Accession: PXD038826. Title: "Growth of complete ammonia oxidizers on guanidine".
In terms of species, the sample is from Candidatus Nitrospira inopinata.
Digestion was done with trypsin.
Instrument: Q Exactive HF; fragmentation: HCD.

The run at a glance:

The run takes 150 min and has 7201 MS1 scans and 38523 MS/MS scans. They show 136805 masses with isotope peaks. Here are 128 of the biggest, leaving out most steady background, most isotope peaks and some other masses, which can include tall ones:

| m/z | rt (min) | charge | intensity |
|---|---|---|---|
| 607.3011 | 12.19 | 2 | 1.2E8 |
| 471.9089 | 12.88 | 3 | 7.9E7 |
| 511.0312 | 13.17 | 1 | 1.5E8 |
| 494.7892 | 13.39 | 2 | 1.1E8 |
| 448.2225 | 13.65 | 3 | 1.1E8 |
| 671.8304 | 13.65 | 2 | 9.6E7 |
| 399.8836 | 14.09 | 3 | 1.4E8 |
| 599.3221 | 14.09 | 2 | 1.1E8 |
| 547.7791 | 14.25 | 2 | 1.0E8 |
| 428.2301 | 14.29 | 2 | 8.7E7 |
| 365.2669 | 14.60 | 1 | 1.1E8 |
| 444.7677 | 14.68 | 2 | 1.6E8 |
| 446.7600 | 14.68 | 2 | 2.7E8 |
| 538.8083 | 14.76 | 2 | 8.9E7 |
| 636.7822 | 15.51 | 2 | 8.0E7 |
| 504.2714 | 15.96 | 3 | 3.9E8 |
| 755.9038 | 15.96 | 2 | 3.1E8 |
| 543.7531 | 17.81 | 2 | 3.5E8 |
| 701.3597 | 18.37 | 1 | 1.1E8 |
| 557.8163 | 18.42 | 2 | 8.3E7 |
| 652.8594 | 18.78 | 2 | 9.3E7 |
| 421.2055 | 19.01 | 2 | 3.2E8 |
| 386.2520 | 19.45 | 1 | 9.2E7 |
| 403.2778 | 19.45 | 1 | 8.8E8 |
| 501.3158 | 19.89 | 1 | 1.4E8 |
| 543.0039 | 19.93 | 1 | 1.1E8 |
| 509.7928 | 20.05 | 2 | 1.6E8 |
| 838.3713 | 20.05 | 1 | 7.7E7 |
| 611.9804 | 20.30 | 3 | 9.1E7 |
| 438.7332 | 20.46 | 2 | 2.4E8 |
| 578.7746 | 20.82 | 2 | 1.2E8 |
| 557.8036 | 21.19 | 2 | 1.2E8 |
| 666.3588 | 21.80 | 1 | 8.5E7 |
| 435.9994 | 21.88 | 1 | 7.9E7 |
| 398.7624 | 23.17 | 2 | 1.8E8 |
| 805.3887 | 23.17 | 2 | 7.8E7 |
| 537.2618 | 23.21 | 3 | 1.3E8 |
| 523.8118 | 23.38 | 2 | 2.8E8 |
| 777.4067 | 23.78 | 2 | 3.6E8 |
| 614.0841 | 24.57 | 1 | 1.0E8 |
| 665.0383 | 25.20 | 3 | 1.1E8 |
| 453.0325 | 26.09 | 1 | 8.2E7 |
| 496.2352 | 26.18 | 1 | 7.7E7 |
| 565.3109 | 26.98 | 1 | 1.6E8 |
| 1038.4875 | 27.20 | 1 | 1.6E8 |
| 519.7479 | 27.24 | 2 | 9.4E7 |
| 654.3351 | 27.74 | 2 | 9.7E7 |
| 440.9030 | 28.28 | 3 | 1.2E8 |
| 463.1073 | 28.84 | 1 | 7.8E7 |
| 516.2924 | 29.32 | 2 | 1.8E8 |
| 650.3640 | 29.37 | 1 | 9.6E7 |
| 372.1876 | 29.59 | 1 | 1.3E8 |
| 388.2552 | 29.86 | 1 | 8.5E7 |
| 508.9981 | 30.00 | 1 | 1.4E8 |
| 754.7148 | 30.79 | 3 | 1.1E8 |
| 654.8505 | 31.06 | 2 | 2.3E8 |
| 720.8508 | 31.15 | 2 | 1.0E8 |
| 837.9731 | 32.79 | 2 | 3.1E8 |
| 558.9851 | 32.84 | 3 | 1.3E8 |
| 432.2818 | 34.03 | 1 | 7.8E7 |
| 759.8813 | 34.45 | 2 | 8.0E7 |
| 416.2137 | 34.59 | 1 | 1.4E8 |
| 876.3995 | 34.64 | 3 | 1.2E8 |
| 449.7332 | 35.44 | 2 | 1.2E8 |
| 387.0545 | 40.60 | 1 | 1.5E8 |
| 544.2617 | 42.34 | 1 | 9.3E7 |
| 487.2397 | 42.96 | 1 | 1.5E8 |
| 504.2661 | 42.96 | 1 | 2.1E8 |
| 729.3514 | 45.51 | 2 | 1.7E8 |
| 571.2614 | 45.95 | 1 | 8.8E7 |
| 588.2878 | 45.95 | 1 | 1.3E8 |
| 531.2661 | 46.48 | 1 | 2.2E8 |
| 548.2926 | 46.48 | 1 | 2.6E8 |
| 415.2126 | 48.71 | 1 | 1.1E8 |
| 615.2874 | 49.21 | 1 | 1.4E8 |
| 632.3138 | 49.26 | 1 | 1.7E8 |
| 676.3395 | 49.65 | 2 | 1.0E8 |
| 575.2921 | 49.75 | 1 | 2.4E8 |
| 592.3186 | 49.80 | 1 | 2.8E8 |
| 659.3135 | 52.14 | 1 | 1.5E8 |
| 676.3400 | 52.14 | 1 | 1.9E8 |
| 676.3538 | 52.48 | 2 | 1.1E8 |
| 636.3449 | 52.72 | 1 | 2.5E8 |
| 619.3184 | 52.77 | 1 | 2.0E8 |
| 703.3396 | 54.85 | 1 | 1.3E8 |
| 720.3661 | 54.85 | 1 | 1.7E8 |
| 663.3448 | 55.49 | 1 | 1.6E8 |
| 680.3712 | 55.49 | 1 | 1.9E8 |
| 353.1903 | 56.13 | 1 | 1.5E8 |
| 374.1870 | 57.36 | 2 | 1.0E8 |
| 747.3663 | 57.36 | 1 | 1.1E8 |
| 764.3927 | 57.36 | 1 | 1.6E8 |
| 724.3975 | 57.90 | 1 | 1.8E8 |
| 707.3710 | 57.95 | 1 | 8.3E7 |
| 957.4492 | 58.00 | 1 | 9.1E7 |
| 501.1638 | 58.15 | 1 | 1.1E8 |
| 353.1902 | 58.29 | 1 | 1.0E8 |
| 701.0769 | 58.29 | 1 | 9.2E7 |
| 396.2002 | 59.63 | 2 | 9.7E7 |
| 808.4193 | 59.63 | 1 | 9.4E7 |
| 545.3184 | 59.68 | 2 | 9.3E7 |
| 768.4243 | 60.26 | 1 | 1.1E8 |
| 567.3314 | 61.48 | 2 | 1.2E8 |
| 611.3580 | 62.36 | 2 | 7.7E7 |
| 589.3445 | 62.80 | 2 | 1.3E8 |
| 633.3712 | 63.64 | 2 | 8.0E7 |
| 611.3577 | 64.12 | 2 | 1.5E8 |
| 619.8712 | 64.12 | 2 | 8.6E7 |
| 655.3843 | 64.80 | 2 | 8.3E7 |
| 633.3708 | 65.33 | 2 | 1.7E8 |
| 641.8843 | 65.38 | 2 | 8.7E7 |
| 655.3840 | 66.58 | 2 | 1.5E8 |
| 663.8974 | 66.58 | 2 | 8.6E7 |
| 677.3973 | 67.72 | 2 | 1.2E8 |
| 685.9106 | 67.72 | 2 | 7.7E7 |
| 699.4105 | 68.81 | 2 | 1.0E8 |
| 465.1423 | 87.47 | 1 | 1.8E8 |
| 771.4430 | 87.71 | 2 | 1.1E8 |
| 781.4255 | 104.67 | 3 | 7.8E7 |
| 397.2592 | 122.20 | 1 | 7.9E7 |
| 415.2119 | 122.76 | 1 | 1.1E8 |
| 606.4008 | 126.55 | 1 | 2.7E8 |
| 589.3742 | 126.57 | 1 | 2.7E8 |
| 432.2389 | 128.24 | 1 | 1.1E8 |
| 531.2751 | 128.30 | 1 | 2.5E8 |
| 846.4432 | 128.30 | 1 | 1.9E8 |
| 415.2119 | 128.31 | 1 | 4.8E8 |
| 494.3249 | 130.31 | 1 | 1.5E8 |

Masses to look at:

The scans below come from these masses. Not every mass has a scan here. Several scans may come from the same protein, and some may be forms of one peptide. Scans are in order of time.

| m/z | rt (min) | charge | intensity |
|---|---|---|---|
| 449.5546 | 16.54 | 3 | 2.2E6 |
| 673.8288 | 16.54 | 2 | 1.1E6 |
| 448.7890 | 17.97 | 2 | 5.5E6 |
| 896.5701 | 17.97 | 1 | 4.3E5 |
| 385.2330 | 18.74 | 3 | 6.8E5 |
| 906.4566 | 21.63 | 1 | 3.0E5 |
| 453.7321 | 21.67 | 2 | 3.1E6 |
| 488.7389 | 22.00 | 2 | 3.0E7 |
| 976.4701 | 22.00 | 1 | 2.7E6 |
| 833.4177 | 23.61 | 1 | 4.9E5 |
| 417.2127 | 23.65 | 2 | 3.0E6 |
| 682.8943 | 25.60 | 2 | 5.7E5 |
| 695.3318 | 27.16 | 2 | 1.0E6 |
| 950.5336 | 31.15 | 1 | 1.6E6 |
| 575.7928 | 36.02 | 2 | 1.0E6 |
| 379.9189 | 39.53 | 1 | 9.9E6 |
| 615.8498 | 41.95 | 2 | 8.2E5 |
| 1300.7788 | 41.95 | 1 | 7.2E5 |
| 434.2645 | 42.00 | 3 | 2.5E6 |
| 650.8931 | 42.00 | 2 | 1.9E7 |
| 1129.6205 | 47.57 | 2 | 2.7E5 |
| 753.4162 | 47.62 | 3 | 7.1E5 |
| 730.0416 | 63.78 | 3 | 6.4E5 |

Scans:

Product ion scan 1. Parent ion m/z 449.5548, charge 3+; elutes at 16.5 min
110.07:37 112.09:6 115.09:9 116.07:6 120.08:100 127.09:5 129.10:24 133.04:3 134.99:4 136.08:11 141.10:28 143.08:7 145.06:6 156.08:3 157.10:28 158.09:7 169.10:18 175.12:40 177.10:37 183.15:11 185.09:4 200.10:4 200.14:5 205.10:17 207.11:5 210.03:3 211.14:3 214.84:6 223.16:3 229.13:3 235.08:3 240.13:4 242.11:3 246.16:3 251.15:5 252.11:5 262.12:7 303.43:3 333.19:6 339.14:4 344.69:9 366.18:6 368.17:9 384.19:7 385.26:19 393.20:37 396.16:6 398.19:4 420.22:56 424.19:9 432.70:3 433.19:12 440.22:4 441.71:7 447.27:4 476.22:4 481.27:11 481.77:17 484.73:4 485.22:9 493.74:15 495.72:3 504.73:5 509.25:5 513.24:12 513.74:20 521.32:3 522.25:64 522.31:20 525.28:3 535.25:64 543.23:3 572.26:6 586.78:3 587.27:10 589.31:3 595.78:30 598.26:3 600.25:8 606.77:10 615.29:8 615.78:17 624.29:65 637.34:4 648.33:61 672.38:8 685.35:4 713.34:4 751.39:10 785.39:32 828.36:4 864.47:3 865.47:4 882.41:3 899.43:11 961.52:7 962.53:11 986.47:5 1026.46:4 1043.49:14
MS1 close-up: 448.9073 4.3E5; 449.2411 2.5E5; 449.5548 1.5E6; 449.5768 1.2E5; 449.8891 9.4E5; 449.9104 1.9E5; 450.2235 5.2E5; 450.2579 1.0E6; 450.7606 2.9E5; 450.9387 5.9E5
Interpretation: VGFGSNHLDSSAR (prob. 99%)
From: Putative NADH-quinone oxidoreductase, subunit G (NITINOP_1111, A0A0S4KUI4, Candidatus Nitrospira)
Peak assignments: 110.07 (immonium H) | 112.09 (immonium R-NH3) | 120.08 (immonium F) | 129.10 (a2) | 145.06 (GS internal) | 157.10 (b2) | 158.09 (y1-NH3) | 175.12 (y1) | 177.10 (GF-CO internal) | 205.10 (GF internal) | 223.16 (HL-CO internal) | 229.13 (y2-NH3) | 246.16 (y2) | 251.15 (HL internal) | 252.11 (NH internal) | 262.12 (GFG internal) | 333.19 (y3) | 339.14 (SNH internal) | 366.18 (HLD internal) | 393.20 (y7^2+) | 396.16 (GSNH internal) | 398.19 (b8-NH3^2+) | 420.22 (y4) | 441.71 (y8-NH3^2+) | 484.73 (y9-H2O^2+) | 485.22 (y9-NH3^2+) | 493.74 (y9^2+) | 513.24 (y10-H2O^2+) | 513.74 (y10-NH3^2+) | 522.25 (y10^2+) | 535.25 (y5) | 586.78 (b12^2+) | 587.27 (y11-NH3^2+) | 595.78 (y11^2+) | 615.29 (y12-H2O^2+) | 615.78 (y12-NH3^2+) | 624.29 (y12^2+) | 648.33 (y6) | 785.39 (y7) | 882.41 (y8-NH3) | 899.43 (y8) | 986.47 (y9) | 1026.46 (y10-NH3) | 1043.49 (y10)

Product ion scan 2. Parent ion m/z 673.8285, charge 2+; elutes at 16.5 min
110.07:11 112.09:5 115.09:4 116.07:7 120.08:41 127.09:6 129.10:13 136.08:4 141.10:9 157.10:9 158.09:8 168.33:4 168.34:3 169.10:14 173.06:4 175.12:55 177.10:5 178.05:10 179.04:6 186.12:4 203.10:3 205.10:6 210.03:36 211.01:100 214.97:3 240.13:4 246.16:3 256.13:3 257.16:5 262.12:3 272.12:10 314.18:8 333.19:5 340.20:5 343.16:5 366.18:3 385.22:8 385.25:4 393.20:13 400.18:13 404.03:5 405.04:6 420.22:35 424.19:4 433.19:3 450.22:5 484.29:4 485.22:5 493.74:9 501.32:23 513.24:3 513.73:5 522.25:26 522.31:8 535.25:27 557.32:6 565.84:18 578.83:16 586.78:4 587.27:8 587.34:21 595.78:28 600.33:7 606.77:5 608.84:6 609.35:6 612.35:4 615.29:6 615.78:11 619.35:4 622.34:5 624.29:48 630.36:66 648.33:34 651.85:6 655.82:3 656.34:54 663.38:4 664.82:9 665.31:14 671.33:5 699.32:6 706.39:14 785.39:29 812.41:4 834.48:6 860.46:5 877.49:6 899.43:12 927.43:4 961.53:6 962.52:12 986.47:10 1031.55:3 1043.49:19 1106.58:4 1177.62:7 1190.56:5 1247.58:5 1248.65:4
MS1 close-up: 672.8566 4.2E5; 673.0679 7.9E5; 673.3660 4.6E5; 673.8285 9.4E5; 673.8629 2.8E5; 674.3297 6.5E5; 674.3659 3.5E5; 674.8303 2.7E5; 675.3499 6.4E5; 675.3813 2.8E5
The same neutral mass as scan 1, at another charge and at about the same time. The peaks in common include that scan's y7^2+, y8, y9, y9^2+, y10, y10^2+, y11^2+ and y12^2+.
Interpretation: VGFGSNHLDSSAR (prob. 99%)
From: Putative NADH-quinone oxidoreductase, subunit G (NITINOP_1111, A0A0S4KUI4, Candidatus Nitrospira)
Peak assignments: 110.07 (immonium H) | 112.09 (immonium R-NH3) | 120.08 (immonium F) | 129.10 (a2) | 157.10 (b2) | 158.09 (y1-NH3) | 175.12 (y1) | 177.10 (GF-CO internal) | 205.10 (GF internal) | 246.16 (y2) | 262.12 (GFG internal) | 333.19 (y3) | 366.18 (HLD internal) | 393.20 (y7^2+) | 420.22 (y4) | 450.22 (y8^2+) | 485.22 (y9-NH3^2+) | 493.74 (y9^2+) | 513.24 (y10-H2O^2+) | 513.73 (y10-NH3^2+) | 522.25 (y10^2+) | 535.25 (y5) | 586.78 (b12^2+) | 587.27 (y11-NH3^2+) | 595.78 (y11^2+) | 615.29 (y12-H2O^2+) | 615.78 (y12-NH3^2+) | 624.29 (y12^2+) | 648.33 (y6) | 664.82 (prec-H2O^2+) | 665.31 (prec-NH3^2+) | 671.33 (a7) | 699.32 (b7) | 785.39 (y7) | 812.41 (b8) | 899.43 (y8) | 927.43 (b9) | 986.47 (y9) | 1043.49 (y10) | 1190.56 (y11) | 1247.58 (y12)

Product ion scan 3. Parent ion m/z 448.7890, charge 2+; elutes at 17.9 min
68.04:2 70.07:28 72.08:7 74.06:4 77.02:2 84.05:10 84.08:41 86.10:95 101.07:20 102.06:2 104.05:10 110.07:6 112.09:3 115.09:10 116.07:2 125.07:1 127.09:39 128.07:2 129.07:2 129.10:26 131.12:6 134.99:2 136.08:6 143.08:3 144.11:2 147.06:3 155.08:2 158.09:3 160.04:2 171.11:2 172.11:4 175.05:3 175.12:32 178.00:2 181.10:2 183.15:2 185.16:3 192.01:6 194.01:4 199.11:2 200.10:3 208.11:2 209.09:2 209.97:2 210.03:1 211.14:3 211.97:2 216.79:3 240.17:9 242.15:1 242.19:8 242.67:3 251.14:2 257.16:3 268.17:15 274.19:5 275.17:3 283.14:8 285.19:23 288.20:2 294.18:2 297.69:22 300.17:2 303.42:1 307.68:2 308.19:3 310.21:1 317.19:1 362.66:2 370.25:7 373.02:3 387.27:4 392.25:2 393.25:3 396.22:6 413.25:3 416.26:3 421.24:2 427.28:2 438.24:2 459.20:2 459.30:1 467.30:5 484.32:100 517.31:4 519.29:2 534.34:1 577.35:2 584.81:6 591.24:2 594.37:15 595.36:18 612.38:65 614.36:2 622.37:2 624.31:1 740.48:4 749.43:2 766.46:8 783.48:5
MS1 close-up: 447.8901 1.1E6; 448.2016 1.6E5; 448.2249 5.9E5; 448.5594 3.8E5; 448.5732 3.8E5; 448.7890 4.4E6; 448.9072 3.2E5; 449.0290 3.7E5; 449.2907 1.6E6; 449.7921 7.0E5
Interpretation: LK(+43.01)QPLVR (prob. 90%)
From: Putative NADH-quinone oxidoreductase, subunit G (NITINOP_1111, A0A0S4KUI4, Candidatus Nitrospira)
Peak assignments: 70.07 (immonium P) | 72.08 (immonium V) | 84.05 (immonium Q-NH3) | 86.10 (immonium L/I) | 101.07 (immonium Q) | 112.09 (immonium R-NH3) | 158.09 (y1-NH3) | 175.12 (y1) | 183.15 (PL-CO internal) | 211.14 (PL internal) | 242.67 (y4^2+) | 257.16 (y2-NH3) | 268.17 (b2-NH3) | 274.19 (y2) | 285.19 (b2) | 300.17 (K(+43.01)Q internal) | 310.21 (PLV internal) | 370.25 (y3-NH3) | 387.27 (y3) | 392.25 (y6^2+) | 396.22 (b3-NH3) | 413.25 (b3) | 467.30 (y4-NH3) | 484.32 (y4) | 595.36 (y5-NH3) | 612.38 (y5) | 766.46 (y6-NH3) | 783.48 (y6)

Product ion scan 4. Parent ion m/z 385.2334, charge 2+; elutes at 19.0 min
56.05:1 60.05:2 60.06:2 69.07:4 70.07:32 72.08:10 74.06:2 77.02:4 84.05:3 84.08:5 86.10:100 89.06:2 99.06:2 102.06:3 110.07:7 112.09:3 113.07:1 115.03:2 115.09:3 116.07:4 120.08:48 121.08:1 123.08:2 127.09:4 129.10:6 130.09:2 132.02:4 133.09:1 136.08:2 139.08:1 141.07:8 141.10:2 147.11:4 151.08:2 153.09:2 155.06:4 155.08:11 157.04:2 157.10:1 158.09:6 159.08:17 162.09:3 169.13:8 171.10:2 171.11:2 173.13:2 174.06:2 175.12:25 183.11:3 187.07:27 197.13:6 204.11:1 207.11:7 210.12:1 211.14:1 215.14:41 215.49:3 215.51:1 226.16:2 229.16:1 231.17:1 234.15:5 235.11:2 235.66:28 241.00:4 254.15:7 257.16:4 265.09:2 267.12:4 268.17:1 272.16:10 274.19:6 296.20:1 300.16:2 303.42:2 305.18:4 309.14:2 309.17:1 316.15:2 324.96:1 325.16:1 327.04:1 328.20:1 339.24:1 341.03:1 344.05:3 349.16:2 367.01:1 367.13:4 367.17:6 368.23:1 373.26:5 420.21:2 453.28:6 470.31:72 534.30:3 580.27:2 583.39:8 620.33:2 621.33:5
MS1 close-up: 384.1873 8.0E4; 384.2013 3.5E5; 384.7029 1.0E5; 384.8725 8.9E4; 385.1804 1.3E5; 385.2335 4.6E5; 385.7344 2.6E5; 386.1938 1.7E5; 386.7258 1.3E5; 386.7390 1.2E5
Interpretation: GEIPVVR (prob. 65%)
From: Transcriptional regulator (NITINOP_0536, A0A0S4KQP9, Candidatus Nitrospira), if the peptide is right
Peak assignments: 70.07 (immonium P) | 72.08 (immonium V) | 84.05 (immonium E-H2O) | 86.10 (immonium L/I) | 102.06 (immonium E) | 112.09 (immonium R-NH3) | 158.09 (y1-NH3) | 159.08 (a2) | 169.13 (PV-CO internal) | 175.12 (y1) | 187.07 (b2) | 197.13 (PV internal) | 211.14 (IP internal) | 235.66 (y4^2+) | 257.16 (y2-NH3) | 272.16 (a3) | 274.19 (y2) | 296.20 (PVV internal) | 300.16 (b3) | 373.26 (y3) | 453.28 (y4-NH3) | 470.31 (y4) | 583.39 (y5)

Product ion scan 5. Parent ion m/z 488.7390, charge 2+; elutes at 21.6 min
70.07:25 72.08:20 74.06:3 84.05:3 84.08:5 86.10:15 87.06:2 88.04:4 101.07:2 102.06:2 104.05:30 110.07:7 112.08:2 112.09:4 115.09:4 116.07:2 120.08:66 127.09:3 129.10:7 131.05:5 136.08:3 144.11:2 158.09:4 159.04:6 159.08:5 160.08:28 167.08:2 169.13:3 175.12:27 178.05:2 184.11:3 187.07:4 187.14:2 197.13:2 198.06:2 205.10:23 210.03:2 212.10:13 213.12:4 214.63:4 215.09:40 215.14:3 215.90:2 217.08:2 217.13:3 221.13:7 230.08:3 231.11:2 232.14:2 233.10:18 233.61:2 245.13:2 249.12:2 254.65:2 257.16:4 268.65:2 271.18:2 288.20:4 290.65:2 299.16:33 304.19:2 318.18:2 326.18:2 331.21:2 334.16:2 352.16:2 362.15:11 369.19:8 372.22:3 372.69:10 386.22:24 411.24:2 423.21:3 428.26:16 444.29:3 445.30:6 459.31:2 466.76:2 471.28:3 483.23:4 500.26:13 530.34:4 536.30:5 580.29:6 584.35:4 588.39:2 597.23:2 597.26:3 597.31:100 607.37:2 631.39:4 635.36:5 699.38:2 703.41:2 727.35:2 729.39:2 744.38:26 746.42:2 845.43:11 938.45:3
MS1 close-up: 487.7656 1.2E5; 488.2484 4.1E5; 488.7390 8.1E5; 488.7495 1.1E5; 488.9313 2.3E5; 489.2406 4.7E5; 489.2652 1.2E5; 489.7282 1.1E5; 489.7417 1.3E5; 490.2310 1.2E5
Interpretation: MTFPNPNR (prob. 99%)
From: Toluene efflux pump periplasmic linker protein TtgA (ttgA, A0A0S4KRY5, Candidatus Nitrospira)
Peak assignments: 70.07 (immonium P) | 74.06 (immonium T) | 87.06 (immonium N) | 104.05 (immonium M) | 112.09 (immonium R-NH3) | 120.08 (immonium F) | 158.09 (y1-NH3) | 175.12 (y1) | 184.11 (PN-CO internal) | 205.10 (a2) | 212.10 (PN internal) | 215.09 (b2-H2O) | 217.13 (FP-CO internal) | 221.13 (TF-CO internal) | 231.11 (TF-H2O internal) | 233.10 (b2) | 245.13 (FP internal) | 249.12 (TF internal) | 290.65 (y5-NH3^2+) | 299.16 (y5^2+) | 362.15 (b3-H2O) | 369.19 (y3-NH3) | 372.69 (y6^2+) | 386.22 (y3) | 483.23 (y4-NH3) | 500.26 (y4) | 580.29 (y5-NH3) | 597.31 (y5) | 727.35 (y6-NH3) | 744.38 (y6) | 845.43 (y7)

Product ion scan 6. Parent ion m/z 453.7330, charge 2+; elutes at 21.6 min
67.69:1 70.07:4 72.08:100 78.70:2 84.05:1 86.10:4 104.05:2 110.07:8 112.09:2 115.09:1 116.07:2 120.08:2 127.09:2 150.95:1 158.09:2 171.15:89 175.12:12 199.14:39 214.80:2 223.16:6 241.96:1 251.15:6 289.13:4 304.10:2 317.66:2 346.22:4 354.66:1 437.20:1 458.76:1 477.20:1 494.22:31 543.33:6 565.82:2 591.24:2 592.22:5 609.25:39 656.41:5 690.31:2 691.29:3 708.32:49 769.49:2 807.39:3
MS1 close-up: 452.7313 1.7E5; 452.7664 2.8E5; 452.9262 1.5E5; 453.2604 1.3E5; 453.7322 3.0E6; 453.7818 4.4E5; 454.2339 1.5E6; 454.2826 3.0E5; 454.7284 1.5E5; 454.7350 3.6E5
Interpretation: VVVN(+0.98)GMMR (prob. 99%)
From: Toluene efflux pump periplasmic linker protein TtgA (ttgA, A0A0S4KRY5, Candidatus Nitrospira)
Peak assignments: 72.08 (immonium V) | 104.05 (immonium M) | 112.09 (immonium R-NH3) | 158.09 (y1-NH3) | 171.15 (a2) | 175.12 (y1) | 199.14 (b2) | 289.13 (y2-NH3) | 304.10 (N(+0.98)GM internal) | 354.66 (y6^2+) | 437.20 (y3) | 477.20 (y4-NH3) | 494.22 (y4) | 592.22 (y5-NH3) | 609.25 (y5) | 691.29 (y6-NH3) | 708.32 (y6) | 807.39 (y7)

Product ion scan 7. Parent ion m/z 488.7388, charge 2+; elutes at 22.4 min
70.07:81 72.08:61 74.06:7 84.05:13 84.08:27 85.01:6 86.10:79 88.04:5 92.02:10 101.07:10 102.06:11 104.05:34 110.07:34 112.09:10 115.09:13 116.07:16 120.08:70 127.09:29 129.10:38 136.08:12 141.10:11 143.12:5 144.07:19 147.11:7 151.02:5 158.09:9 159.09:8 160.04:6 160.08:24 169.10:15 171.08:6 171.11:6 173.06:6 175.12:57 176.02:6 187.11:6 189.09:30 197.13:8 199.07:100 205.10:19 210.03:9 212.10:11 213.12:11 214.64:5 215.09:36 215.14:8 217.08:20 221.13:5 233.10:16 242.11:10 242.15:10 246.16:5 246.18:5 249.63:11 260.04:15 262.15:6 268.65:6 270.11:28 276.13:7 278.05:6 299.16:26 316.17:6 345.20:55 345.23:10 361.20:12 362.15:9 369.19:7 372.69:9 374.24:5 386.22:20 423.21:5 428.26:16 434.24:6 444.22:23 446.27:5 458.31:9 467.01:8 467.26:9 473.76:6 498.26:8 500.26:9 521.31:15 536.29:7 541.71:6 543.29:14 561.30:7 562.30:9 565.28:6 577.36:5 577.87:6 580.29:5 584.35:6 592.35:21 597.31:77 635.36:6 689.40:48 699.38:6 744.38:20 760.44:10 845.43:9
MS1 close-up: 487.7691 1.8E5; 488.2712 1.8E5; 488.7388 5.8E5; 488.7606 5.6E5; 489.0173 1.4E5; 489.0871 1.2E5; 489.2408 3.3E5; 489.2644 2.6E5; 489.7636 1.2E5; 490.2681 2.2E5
Same precursor as scan 5. The peaks in common include scan 5's y1, y3, y4, y5, y5^2+, y6, y6^2+ and y7.
Interpretation: MTFPNPNR (prob. 99%)
From: Toluene efflux pump periplasmic linker protein TtgA (ttgA, A0A0S4KRY5, Candidatus Nitrospira)
Peak assignments: 70.07 (immonium P) | 74.06 (immonium T) | 104.05 (immonium M) | 112.09 (immonium R-NH3) | 120.08 (immonium F) | 158.09 (y1-NH3) | 175.12 (y1) | 205.10 (a2) | 215.09 (b2-H2O) | 233.10 (b2) | 299.16 (y5^2+) | 362.15 (b3-H2O) | 369.19 (y3-NH3) | 372.69 (y6^2+) | 386.22 (y3) | 500.26 (y4) | 580.29 (y5-NH3) | 597.31 (y5) | 744.38 (y6) | 845.43 (y7)

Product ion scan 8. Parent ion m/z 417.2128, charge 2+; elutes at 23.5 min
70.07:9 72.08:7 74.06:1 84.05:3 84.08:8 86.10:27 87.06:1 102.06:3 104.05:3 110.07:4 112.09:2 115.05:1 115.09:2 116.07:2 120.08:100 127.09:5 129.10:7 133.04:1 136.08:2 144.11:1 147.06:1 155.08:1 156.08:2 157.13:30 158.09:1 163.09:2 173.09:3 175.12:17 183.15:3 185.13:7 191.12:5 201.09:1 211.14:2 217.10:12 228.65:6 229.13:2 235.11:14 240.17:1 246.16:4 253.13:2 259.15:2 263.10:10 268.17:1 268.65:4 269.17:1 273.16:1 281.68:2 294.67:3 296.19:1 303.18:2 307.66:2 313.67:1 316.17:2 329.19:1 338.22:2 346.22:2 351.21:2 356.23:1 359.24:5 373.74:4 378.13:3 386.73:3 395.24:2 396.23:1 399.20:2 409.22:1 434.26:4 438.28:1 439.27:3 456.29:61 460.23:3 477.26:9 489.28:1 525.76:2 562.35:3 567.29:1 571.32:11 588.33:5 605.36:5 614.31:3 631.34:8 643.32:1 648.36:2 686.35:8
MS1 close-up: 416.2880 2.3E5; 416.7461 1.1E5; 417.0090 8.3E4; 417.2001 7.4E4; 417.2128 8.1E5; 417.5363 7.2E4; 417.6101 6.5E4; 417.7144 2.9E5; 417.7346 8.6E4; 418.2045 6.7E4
Interpretation: FDDPIAR (prob. 99%)
From: Putative NADH-quinone oxidoreductase, subunit G (NITINOP_1111, A0A0S4KUI4, Candidatus Nitrospira)
Peak assignments: 70.07 (immonium P) | 86.10 (immonium L/I) | 112.09 (immonium R-NH3) | 120.08 (immonium F) | 157.13 (IA-CO internal) | 158.09 (y1-NH3) | 175.12 (y1) | 183.15 (PI-CO internal) | 185.13 (IA internal) | 211.14 (PI internal) | 228.65 (y4^2+) | 229.13 (y2-NH3) | 235.11 (a2) | 246.16 (y2) | 263.10 (b2) | 359.24 (y3) | 378.13 (b3) | 438.28 (y4-H2O) | 439.27 (y4-NH3) | 456.29 (y4) | 571.32 (y5) | 686.35 (y6)

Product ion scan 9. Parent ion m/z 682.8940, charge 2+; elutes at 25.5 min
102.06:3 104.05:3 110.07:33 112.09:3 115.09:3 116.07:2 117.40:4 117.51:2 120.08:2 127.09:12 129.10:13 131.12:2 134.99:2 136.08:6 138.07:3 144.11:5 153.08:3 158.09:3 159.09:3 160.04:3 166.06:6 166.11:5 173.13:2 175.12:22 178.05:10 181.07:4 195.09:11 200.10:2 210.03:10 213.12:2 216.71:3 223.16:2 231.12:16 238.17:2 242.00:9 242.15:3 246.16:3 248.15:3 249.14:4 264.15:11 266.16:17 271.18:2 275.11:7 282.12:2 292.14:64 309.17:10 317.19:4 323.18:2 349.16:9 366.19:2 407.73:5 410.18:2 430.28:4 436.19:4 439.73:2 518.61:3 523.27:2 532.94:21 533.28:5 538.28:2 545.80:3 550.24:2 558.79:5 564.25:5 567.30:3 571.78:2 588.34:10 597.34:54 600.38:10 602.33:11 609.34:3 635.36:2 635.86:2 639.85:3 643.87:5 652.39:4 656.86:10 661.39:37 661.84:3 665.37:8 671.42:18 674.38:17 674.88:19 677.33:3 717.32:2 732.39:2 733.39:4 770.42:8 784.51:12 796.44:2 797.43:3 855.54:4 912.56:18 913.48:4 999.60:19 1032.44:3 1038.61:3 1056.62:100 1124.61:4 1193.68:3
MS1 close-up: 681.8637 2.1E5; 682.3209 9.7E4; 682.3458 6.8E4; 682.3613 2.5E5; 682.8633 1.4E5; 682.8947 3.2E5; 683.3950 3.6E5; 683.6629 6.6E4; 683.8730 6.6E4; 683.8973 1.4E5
Interpretation: K(+43.01)HGSGAIAGLIAAR (prob. 75%); else (+43.01)-KHGSGAIAGLIAAR (prob. 10%)
From: Putative NADH-quinone oxidoreductase, subunit G (NITINOP_1111, A0A0S4KUI4, Candidatus Nitrospira)
Peak assignments under the best match: 110.07 (immonium H) | 112.09 (immonium R-NH3) | 144.11 (a1) | 158.09 (y1-NH3) | 175.12 (y1) | 195.09 (HG internal) | 242.15 (GAI internal) | 246.16 (y2) | 282.12 (HGS internal) | 292.14 (b2-NH3) | 309.17 (b2) | 317.19 (y3) | 349.16 (b3-NH3) | 366.19 (b3) | 430.28 (y4) | 436.19 (b4-NH3) | 564.25 (b6-NH3) | 588.34 (y13-H2O^2+) | 597.34 (y13^2+) | 600.38 (y6) | 671.42 (y7) | 674.38 (prec-NH3^2+) | 674.88 (prec-NH3^2+ M+1) | 677.33 (b7-NH3) | 784.51 (y8) | 855.54 (y9) | 912.56 (y10) | 999.60 (y11) | 1038.61 (y12-H2O) | 1056.62 (y12) | 1193.68 (y13)

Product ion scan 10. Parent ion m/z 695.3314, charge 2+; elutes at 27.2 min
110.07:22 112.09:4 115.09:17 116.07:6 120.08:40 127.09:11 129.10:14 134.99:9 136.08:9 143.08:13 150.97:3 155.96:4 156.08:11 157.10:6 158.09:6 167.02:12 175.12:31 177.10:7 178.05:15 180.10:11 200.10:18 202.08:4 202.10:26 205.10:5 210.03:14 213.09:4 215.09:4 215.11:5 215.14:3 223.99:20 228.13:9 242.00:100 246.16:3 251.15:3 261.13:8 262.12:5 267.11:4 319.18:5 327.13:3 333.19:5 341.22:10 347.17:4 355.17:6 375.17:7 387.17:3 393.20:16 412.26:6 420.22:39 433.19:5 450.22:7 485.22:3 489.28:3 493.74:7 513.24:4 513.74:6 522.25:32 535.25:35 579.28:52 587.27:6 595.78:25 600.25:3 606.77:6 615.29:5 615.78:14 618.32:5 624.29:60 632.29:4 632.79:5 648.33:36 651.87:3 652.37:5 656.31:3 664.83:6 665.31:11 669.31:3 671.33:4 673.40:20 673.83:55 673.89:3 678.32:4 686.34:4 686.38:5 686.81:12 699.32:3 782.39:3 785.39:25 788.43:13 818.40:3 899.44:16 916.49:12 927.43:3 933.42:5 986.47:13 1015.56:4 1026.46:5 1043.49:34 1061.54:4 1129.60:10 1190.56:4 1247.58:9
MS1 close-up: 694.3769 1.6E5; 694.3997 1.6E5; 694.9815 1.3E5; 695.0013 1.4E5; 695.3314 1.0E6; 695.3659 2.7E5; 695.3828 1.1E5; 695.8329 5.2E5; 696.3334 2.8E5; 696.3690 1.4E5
Relative to scan 1, the neutral mass is about 43.01 Da heavier. Shared peaks include that scan's y7^2+, y8, y9, y9^2+, y10, y10^2+, y11^2+ and y12^2+. Shifted by that mass: scan 1's b2 to 200.10.
Interpretation: (+43.01)-VGFGSNHLDSSAR (prob. 85%)
From: Putative NADH-quinone oxidoreductase, subunit G (NITINOP_1111, A0A0S4KUI4, Candidatus Nitrospira)
Peak assignments: 110.07 (immonium H) | 112.09 (immonium R-NH3) | 115.09 (a1) | 120.08 (immonium F) | 143.08 (b1) | 158.09 (y1-NH3) | 175.12 (y1) | 177.10 (GF-CO internal) | 200.10 (b2) | 202.08 (SN internal) | 205.10 (GF internal) | 246.16 (y2) | 251.15 (HL internal) | 262.12 (GFG internal) | 319.18 (a3) | 333.19 (y3) | 347.17 (b3) | 393.20 (y7^2+) | 420.22 (y4) | 450.22 (y8^2+) | 485.22 (y9-NH3^2+) | 493.74 (y9^2+) | 513.24 (y10-H2O^2+) | 513.74 (y10-NH3^2+) | 522.25 (y10^2+) | 535.25 (y5) | 595.78 (y11^2+) | 615.29 (y12-H2O^2+) | 615.78 (y12-NH3^2+) | 624.29 (y12^2+) | 648.33 (y6) | 686.81 (prec-NH3^2+) | 785.39 (y7) | 899.44 (y8) | 986.47 (y9) | 1026.46 (y10-NH3) | 1043.49 (y10) | 1190.56 (y11) | 1247.58 (y12)

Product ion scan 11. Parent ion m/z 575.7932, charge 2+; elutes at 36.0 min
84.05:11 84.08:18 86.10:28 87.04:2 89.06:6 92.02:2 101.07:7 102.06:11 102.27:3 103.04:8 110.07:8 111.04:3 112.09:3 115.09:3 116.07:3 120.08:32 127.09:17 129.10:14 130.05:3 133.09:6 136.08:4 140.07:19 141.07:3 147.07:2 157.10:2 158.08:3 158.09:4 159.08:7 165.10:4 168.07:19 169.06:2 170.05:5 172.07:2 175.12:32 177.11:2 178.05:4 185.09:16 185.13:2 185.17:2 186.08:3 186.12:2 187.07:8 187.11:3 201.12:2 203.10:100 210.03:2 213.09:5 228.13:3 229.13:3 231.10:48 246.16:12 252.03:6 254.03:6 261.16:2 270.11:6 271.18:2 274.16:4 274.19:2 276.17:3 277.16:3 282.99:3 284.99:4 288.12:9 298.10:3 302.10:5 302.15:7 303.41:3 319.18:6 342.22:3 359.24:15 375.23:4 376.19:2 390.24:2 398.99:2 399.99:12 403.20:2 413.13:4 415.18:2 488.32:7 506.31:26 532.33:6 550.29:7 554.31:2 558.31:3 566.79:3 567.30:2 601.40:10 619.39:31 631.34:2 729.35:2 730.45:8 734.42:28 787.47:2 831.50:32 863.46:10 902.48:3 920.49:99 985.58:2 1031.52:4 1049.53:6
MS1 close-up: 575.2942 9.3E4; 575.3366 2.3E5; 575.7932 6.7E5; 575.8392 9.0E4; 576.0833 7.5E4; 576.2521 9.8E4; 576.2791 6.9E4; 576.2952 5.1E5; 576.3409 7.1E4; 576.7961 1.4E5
Interpretation: TEGEDLFLAR (prob. 99%)
From: Putative NADH-quinone oxidoreductase, subunit G (NITINOP_1111, A0A0S4KUI4, Candidatus Nitrospira)
Peak assignments: 84.05 (immonium E-H2O) | 86.10 (immonium L/I) | 102.06 (immonium E) | 112.09 (immonium R-NH3) | 120.08 (immonium F) | 158.09 (y1-NH3) | 159.08 (EG-CO internal) | 169.06 (EG-H2O internal) | 175.12 (y1) | 185.13 (LA internal) | 187.07 (EG internal) | 203.10 (a2) | 213.09 (b2-H2O) | 229.13 (y2-NH3) | 231.10 (b2) | 246.16 (y2) | 261.16 (LF internal) | 270.11 (b3-H2O) | 288.12 (b3) | 302.10 (GED internal) | 342.22 (y3-NH3) | 359.24 (y3) | 376.19 (DLF internal) | 415.18 (GEDL internal) | 506.31 (y4) | 566.79 (prec-H2O^2+) | 619.39 (y5) | 734.42 (y6) | 863.46 (y7) | 902.48 (y8-H2O) | 920.49 (y8) | 1031.52 (y9-H2O) | 1049.53 (y9)

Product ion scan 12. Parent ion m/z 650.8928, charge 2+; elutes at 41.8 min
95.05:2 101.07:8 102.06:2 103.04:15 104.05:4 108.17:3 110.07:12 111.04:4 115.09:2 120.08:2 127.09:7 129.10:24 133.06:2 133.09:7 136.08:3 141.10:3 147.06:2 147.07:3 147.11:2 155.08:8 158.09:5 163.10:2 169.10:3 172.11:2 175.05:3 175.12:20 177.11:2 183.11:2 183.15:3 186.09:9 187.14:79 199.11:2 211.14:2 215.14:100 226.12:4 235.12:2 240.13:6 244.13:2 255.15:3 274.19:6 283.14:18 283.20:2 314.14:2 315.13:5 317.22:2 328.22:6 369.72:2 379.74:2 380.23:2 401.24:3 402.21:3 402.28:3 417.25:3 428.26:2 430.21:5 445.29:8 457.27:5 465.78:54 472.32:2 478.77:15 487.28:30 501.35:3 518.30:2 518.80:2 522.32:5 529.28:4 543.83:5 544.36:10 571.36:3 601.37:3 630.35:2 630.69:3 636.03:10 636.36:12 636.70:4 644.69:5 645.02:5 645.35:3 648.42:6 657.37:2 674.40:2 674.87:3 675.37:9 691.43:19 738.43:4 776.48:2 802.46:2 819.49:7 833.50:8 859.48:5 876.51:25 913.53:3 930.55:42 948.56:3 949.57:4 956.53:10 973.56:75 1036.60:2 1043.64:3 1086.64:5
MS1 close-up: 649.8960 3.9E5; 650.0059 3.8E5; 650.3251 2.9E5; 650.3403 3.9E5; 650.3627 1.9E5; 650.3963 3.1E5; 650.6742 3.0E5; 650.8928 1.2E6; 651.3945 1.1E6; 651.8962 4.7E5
Interpretation: TLLPGQFVK(+43.01)VR (prob. 90%)
From: Toluene efflux pump periplasmic linker protein TtgA (ttgA, A0A0S4KRY5, Candidatus Nitrospira)
Peak assignments: 101.07 (immonium Q) | 120.08 (immonium F) | 127.09 (PG-CO internal) | 155.08 (PG internal) | 158.09 (y1-NH3) | 175.12 (y1) | 183.15 (LP-CO internal) | 186.09 (GQ internal) | 187.14 (a2) | 211.14 (LP internal) | 215.14 (b2) | 274.19 (y2) | 283.14 (PGQ internal) | 328.22 (b3) | 428.26 (y3-NH3) | 430.21 (PGQF internal) | 445.29 (y3) | 478.77 (y8-NH3^2+) | 487.28 (y8^2+) | 529.28 (PGQFV internal) | 543.83 (y9^2+) | 544.36 (y4) | 674.40 (y5-NH3) | 691.43 (y5) | 802.46 (y6-NH3) | 819.49 (y6) | 859.48 (y7-NH3) | 876.51 (y7) | 956.53 (y8-NH3) | 973.56 (y8) | 1086.64 (y9)

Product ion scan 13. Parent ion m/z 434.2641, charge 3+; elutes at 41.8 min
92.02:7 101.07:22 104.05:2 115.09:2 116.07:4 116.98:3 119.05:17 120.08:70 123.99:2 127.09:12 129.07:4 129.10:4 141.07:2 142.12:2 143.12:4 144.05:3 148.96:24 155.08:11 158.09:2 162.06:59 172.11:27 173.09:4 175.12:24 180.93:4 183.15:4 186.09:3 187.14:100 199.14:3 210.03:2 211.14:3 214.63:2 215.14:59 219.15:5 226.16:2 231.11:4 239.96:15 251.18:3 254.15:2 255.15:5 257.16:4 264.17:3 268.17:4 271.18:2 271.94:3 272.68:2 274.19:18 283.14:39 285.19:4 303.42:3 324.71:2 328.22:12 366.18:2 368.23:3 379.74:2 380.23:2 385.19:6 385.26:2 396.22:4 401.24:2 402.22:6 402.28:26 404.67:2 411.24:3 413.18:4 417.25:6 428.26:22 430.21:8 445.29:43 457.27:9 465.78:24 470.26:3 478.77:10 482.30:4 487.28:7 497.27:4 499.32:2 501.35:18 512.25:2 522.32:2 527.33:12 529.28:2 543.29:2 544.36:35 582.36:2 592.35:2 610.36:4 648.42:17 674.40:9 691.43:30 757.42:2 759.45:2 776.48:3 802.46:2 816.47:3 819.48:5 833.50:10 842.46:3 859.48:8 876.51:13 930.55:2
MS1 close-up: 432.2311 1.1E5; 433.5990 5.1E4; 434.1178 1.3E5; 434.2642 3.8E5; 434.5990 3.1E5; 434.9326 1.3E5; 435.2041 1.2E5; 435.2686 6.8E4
Same neutral mass as scan 12, at another charge and at about the same time. The peaks in common include scan 12's y1, y2, y3, y4, y5, y6, y7 and y8^2+.
Interpretation: TLLPGQFVK(+43.01)VR (prob. 90%)
From: Toluene efflux pump periplasmic linker protein TtgA (ttgA, A0A0S4KRY5, Candidatus Nitrospira)
Peak assignments: 101.07 (immonium Q) | 120.08 (immonium F) | 127.09 (PG-CO internal) | 155.08 (PG internal) | 158.09 (y1-NH3) | 175.12 (y1) | 183.15 (LP-CO internal) | 186.09 (GQ internal) | 187.14 (a2) | 211.14 (LP internal) | 214.63 (y3-NH3^2+) | 215.14 (b2) | 257.16 (y2-NH3) | 264.17 (y4-NH3^2+) | 268.17 (LPG internal) | 271.18 (VK(+43.01) internal) | 272.68 (y4^2+) | 274.19 (y2) | 283.14 (PGQ internal) | 328.22 (b3) | 396.22 (LPGQ internal) | 428.26 (prec-H2O^3+) | 430.21 (PGQF internal) | 445.29 (y3) | 478.77 (y8-NH3^2+) | 482.30 (b5) | 487.28 (y8^2+) | 527.33 (y4-NH3) | 529.28 (PGQFV internal) | 544.36 (y4) | 582.36 (a6) | 592.35 (b6-H2O) | 610.36 (b6) | 674.40 (y5-NH3) | 691.43 (y5) | 757.42 (b7) | 802.46 (y6-NH3) | 819.48 (y6) | 859.48 (y7-NH3) | 876.51 (y7)

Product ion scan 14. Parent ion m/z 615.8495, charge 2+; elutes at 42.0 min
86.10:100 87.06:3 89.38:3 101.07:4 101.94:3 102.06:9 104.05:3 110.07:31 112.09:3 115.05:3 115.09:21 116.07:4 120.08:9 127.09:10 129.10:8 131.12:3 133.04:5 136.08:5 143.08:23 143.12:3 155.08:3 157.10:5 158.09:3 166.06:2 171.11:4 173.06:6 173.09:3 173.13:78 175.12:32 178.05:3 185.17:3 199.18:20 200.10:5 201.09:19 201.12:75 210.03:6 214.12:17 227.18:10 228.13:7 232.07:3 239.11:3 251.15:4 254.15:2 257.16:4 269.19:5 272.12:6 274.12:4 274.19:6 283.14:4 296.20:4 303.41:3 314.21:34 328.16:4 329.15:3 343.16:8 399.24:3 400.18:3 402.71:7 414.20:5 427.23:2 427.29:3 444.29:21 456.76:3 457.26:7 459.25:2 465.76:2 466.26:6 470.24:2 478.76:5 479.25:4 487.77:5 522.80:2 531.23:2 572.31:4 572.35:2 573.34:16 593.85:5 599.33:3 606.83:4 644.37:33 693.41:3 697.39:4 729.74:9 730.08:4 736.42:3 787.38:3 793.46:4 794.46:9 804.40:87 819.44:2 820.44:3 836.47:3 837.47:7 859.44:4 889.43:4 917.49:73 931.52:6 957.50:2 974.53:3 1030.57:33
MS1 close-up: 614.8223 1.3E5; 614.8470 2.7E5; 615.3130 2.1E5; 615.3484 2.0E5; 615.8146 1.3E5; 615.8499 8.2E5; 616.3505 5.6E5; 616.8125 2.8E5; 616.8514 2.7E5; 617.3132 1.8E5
Interpretation: SIILC(+57.02)AEGIVR (prob. 99%)
From: Putative NADH-quinone oxidoreductase, subunit G (NITINOP_1111, A0A0S4KUI4, Candidatus Nitrospira)
Peak assignments: 86.10 (immonium L/I) | 102.06 (immonium E) | 112.09 (immonium R-NH3) | 133.04 (immonium C(cam)) | 143.12 (GI-CO internal) | 158.09 (y1-NH3) | 171.11 (GI internal) | 173.09 (AE-CO internal) | 173.13 (a2) | 175.12 (y1) | 199.18 (II-CO internal) | 201.09 (AE internal) | 201.12 (b2) | 227.18 (II internal) | 232.07 (C(+57.02)A internal) | 257.16 (y2-NH3) | 274.12 (LC(+57.02) internal) | 274.19 (y2) | 296.20 (b3-H2O) | 314.21 (b3) | 402.71 (y7^2+) | 427.29 (b4) | 444.29 (y4) | 459.25 (y8^2+) | 573.34 (y5) | 644.37 (y6) | 787.38 (y7-NH3) | 804.40 (y7) | 917.49 (y8) | 1030.57 (y9)

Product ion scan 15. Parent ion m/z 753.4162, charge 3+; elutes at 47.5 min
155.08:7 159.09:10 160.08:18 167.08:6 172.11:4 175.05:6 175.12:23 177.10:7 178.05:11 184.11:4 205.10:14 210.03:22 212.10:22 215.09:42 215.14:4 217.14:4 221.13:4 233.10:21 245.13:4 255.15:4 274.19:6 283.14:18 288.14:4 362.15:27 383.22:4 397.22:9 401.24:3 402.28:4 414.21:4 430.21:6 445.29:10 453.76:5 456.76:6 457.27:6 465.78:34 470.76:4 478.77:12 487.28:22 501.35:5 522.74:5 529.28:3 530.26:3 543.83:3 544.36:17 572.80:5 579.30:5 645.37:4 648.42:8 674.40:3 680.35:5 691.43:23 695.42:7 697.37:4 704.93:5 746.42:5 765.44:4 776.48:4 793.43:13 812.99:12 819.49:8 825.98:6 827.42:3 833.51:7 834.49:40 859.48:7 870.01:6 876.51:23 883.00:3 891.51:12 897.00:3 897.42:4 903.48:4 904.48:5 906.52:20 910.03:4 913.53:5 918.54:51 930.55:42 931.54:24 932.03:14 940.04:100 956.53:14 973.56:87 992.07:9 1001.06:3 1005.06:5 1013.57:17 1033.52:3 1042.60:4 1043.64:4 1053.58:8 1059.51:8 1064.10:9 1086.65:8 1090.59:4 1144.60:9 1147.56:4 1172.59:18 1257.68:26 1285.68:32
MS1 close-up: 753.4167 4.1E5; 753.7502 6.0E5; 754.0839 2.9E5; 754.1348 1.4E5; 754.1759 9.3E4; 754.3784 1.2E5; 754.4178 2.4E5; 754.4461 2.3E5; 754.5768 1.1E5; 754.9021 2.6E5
Relative to scan 12, the neutral mass is about 957.46 Da heavier. Recurring here: that scan's y4, y5, y6, y7, y8, y8^2+, y9 and y9^2+. Shifted by that mass: scan 12's b2 to 1172.59 (b10 here), b3 to 1285.68 (b11 here).
Interpretation: MTFPNPNRTLLPGQFVK(+43.01)VR (prob. 90%)
From: Toluene efflux pump periplasmic linker protein TtgA (ttgA, A0A0S4KRY5, Candidatus Nitrospira)
Peak assignments: 155.08 (PG internal) | 175.12 (y1) | 184.11 (PN-CO internal) | 205.10 (a2) | 212.10 (PN internal) | 215.09 (b2-H2O) | 215.14 (TL internal) | 217.14 (FP-CO internal) | 233.10 (b2) | 245.13 (FP internal) | 274.19 (y2) | 283.14 (PGQ internal) | 362.15 (b3-H2O) | 430.21 (PGQF internal) | 445.29 (y3) | 478.77 (y8-NH3^2+) | 487.28 (y8^2+) | 529.28 (PGQFV internal) | 530.26 (b9^2+) | 543.83 (y9^2+) | 544.36 (y4) | 579.30 (PNPNR internal) | 674.40 (y5-NH3) | 680.35 (PNPNRT internal) | 691.43 (y5) | 695.42 (PNRTLL internal) | 819.49 (y6) | 825.98 (y14-NH3^2+) | 834.49 (y14^2+) | 859.48 (y7-NH3) | 876.51 (y7) | 883.00 (y15-NH3^2+) | 891.51 (y15^2+) | 940.04 (y16^2+) | 956.53 (y8-NH3) | 973.56 (y8) | 1005.06 (y17-NH3^2+) | 1013.57 (y17^2+) | 1059.51 (b9) | 1064.10 (y18^2+) | 1086.65 (y9) | 1144.60 (a10) | 1172.59 (b10) | 1257.68 (a11) | 1285.68 (b11)

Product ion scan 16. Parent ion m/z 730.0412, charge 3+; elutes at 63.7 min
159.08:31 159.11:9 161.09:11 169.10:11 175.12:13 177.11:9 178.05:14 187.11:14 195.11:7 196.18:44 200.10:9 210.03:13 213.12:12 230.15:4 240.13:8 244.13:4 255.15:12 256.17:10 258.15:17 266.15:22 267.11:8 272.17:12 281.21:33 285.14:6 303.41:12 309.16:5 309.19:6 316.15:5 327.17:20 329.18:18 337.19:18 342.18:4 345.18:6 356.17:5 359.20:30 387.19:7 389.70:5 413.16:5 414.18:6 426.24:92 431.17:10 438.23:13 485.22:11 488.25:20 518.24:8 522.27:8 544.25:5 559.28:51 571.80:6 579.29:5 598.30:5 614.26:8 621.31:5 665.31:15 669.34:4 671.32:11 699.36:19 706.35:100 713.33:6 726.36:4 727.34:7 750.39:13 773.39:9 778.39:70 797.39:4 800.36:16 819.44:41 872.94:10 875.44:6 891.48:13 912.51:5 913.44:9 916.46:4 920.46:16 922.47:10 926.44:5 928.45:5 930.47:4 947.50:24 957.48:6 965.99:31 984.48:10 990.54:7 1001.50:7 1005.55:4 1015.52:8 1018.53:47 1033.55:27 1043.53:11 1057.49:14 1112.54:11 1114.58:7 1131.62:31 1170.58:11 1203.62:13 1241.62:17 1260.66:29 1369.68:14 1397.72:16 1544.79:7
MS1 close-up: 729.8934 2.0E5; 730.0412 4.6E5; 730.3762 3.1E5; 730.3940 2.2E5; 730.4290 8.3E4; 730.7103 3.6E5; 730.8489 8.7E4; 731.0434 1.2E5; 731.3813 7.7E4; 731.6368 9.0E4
Interpretation: TGVSVEAFHEIAQIFAESPR (prob. 99%)
From: Putative NADH-quinone oxidoreductase, subunit G (NITINOP_1111, A0A0S4KUI4, Candidatus Nitrospira)
Peak assignments: 159.08 (b2) | 159.11 (VS-CO internal) | 169.10 (VS-H2O internal) | 175.12 (y1) | 187.11 (VS internal) | 200.10 (AQ internal) | 230.15 (a3) | 240.13 (b3-H2O) | 244.13 (GVS internal) | 255.15 (y2-NH3) | 258.15 (b3) | 267.11 (HE internal) | 272.17 (y2) | 285.14 (FH internal) | 316.15 (SVE internal) | 327.17 (b4-H2O) | 342.18 (y3-NH3) | 345.18 (b4) | 356.17 (AFH internal) | 359.20 (y3) | 387.19 (SVEA internal) | 414.18 (FHE internal) | 426.24 (b5-H2O) | 485.22 (EAFH internal) | 488.25 (y4) | 559.28 (y5) | 621.31 (b12^2+) | 699.36 (y12^2+) | 706.35 (y6) | 773.39 (b8-H2O) | 819.44 (y7) | 872.94 (y15^2+) | 922.47 (y16^2+) | 928.45 (b9) | 930.47 (y8-NH3) | 947.50 (y8) | 957.48 (y17-NH3^2+) | 965.99 (y17^2+) | 1001.50 (y9-NH3) | 1015.52 (y18^2+) | 1018.53 (y9) | 1057.49 (b10) | 1131.62 (y10) | 1170.58 (b11) | 1241.62 (b12) | 1260.66 (y11) | 1369.68 (b13) | 1397.72 (y12) | 1544.79 (y13)

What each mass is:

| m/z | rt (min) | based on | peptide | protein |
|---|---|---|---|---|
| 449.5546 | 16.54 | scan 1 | VGFGSNHLDSSAR | Putative NADH-quinone oxidoreductase, subunit G (A0A0S4KUI4) |
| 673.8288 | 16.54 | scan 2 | VGFGSNHLDSSAR | Putative NADH-quinone oxidoreductase, subunit G (A0A0S4KUI4) |
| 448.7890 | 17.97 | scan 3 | LK(+43.01)QPLVR | Putative NADH-quinone oxidoreductase, subunit G (A0A0S4KUI4) |
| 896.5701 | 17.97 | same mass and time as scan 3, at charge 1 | LK(+43.01)QPLVR | Putative NADH-quinone oxidoreductase, subunit G (A0A0S4KUI4) |
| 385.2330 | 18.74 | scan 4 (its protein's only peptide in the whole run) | GEIPVVR (uncertain) | Transcriptional regulator (A0A0S4KQP9), if the peptide is right (rests on one peptide) |
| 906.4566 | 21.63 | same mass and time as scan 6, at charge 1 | VVVN(+0.98)GMMR | ttgA |
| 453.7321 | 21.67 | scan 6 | VVVN(+0.98)GMMR | ttgA |
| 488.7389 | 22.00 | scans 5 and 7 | MTFPNPNR | ttgA |
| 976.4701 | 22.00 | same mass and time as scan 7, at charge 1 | MTFPNPNR | ttgA |
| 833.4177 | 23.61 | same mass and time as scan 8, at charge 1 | FDDPIAR | Putative NADH-quinone oxidoreductase, subunit G (A0A0S4KUI4) |
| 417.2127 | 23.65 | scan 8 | FDDPIAR | Putative NADH-quinone oxidoreductase, subunit G (A0A0S4KUI4) |
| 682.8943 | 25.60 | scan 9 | K(+43.01)HGSGAIAGLIAAR (site uncertain) | Putative NADH-quinone oxidoreductase, subunit G (A0A0S4KUI4) |
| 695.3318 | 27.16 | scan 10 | (+43.01)-VGFGSNHLDSSAR | Putative NADH-quinone oxidoreductase, subunit G (A0A0S4KUI4) |
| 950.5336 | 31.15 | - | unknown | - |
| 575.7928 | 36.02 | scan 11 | TEGEDLFLAR | Putative NADH-quinone oxidoreductase, subunit G (A0A0S4KUI4) |
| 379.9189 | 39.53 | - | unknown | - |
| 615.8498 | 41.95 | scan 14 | SIILC(+57.02)AEGIVR | Putative NADH-quinone oxidoreductase, subunit G (A0A0S4KUI4) |
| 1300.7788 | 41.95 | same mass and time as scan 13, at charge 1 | TLLPGQFVK(+43.01)VR | ttgA |
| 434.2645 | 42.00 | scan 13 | TLLPGQFVK(+43.01)VR | ttgA |
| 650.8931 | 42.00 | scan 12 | TLLPGQFVK(+43.01)VR | ttgA |
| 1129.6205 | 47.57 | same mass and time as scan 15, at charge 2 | MTFPNPNRTLLPGQFVK(+43.01)VR | ttgA |
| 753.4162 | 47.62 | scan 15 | MTFPNPNRTLLPGQFVK(+43.01)VR | ttgA |
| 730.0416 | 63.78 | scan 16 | TGVSVEAFHEIAQIFAESPR | Putative NADH-quinone oxidoreductase, subunit G (A0A0S4KUI4) |

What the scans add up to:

- Scans 1, 2, 3, 8, 9, 10, 11, 14 and 16: 7 peptides of Putative NADH-quinone oxidoreductase, subunit G (NITINOP_1111, A0A0S4KUI4, Candidatus Nitrospira). These scans cover residues 88-97, 296-302, 329-342, 357-369, 503-533 and 589-595 of its 897 residues.
- Scans 5, 6, 7, 12, 13 and 15: 4 peptides of Toluene efflux pump periplasmic linker protein TtgA (ttgA, A0A0S4KRY5, Candidatus Nitrospira). These scans cover residues 276-294 and 356-363 of its 401 residues.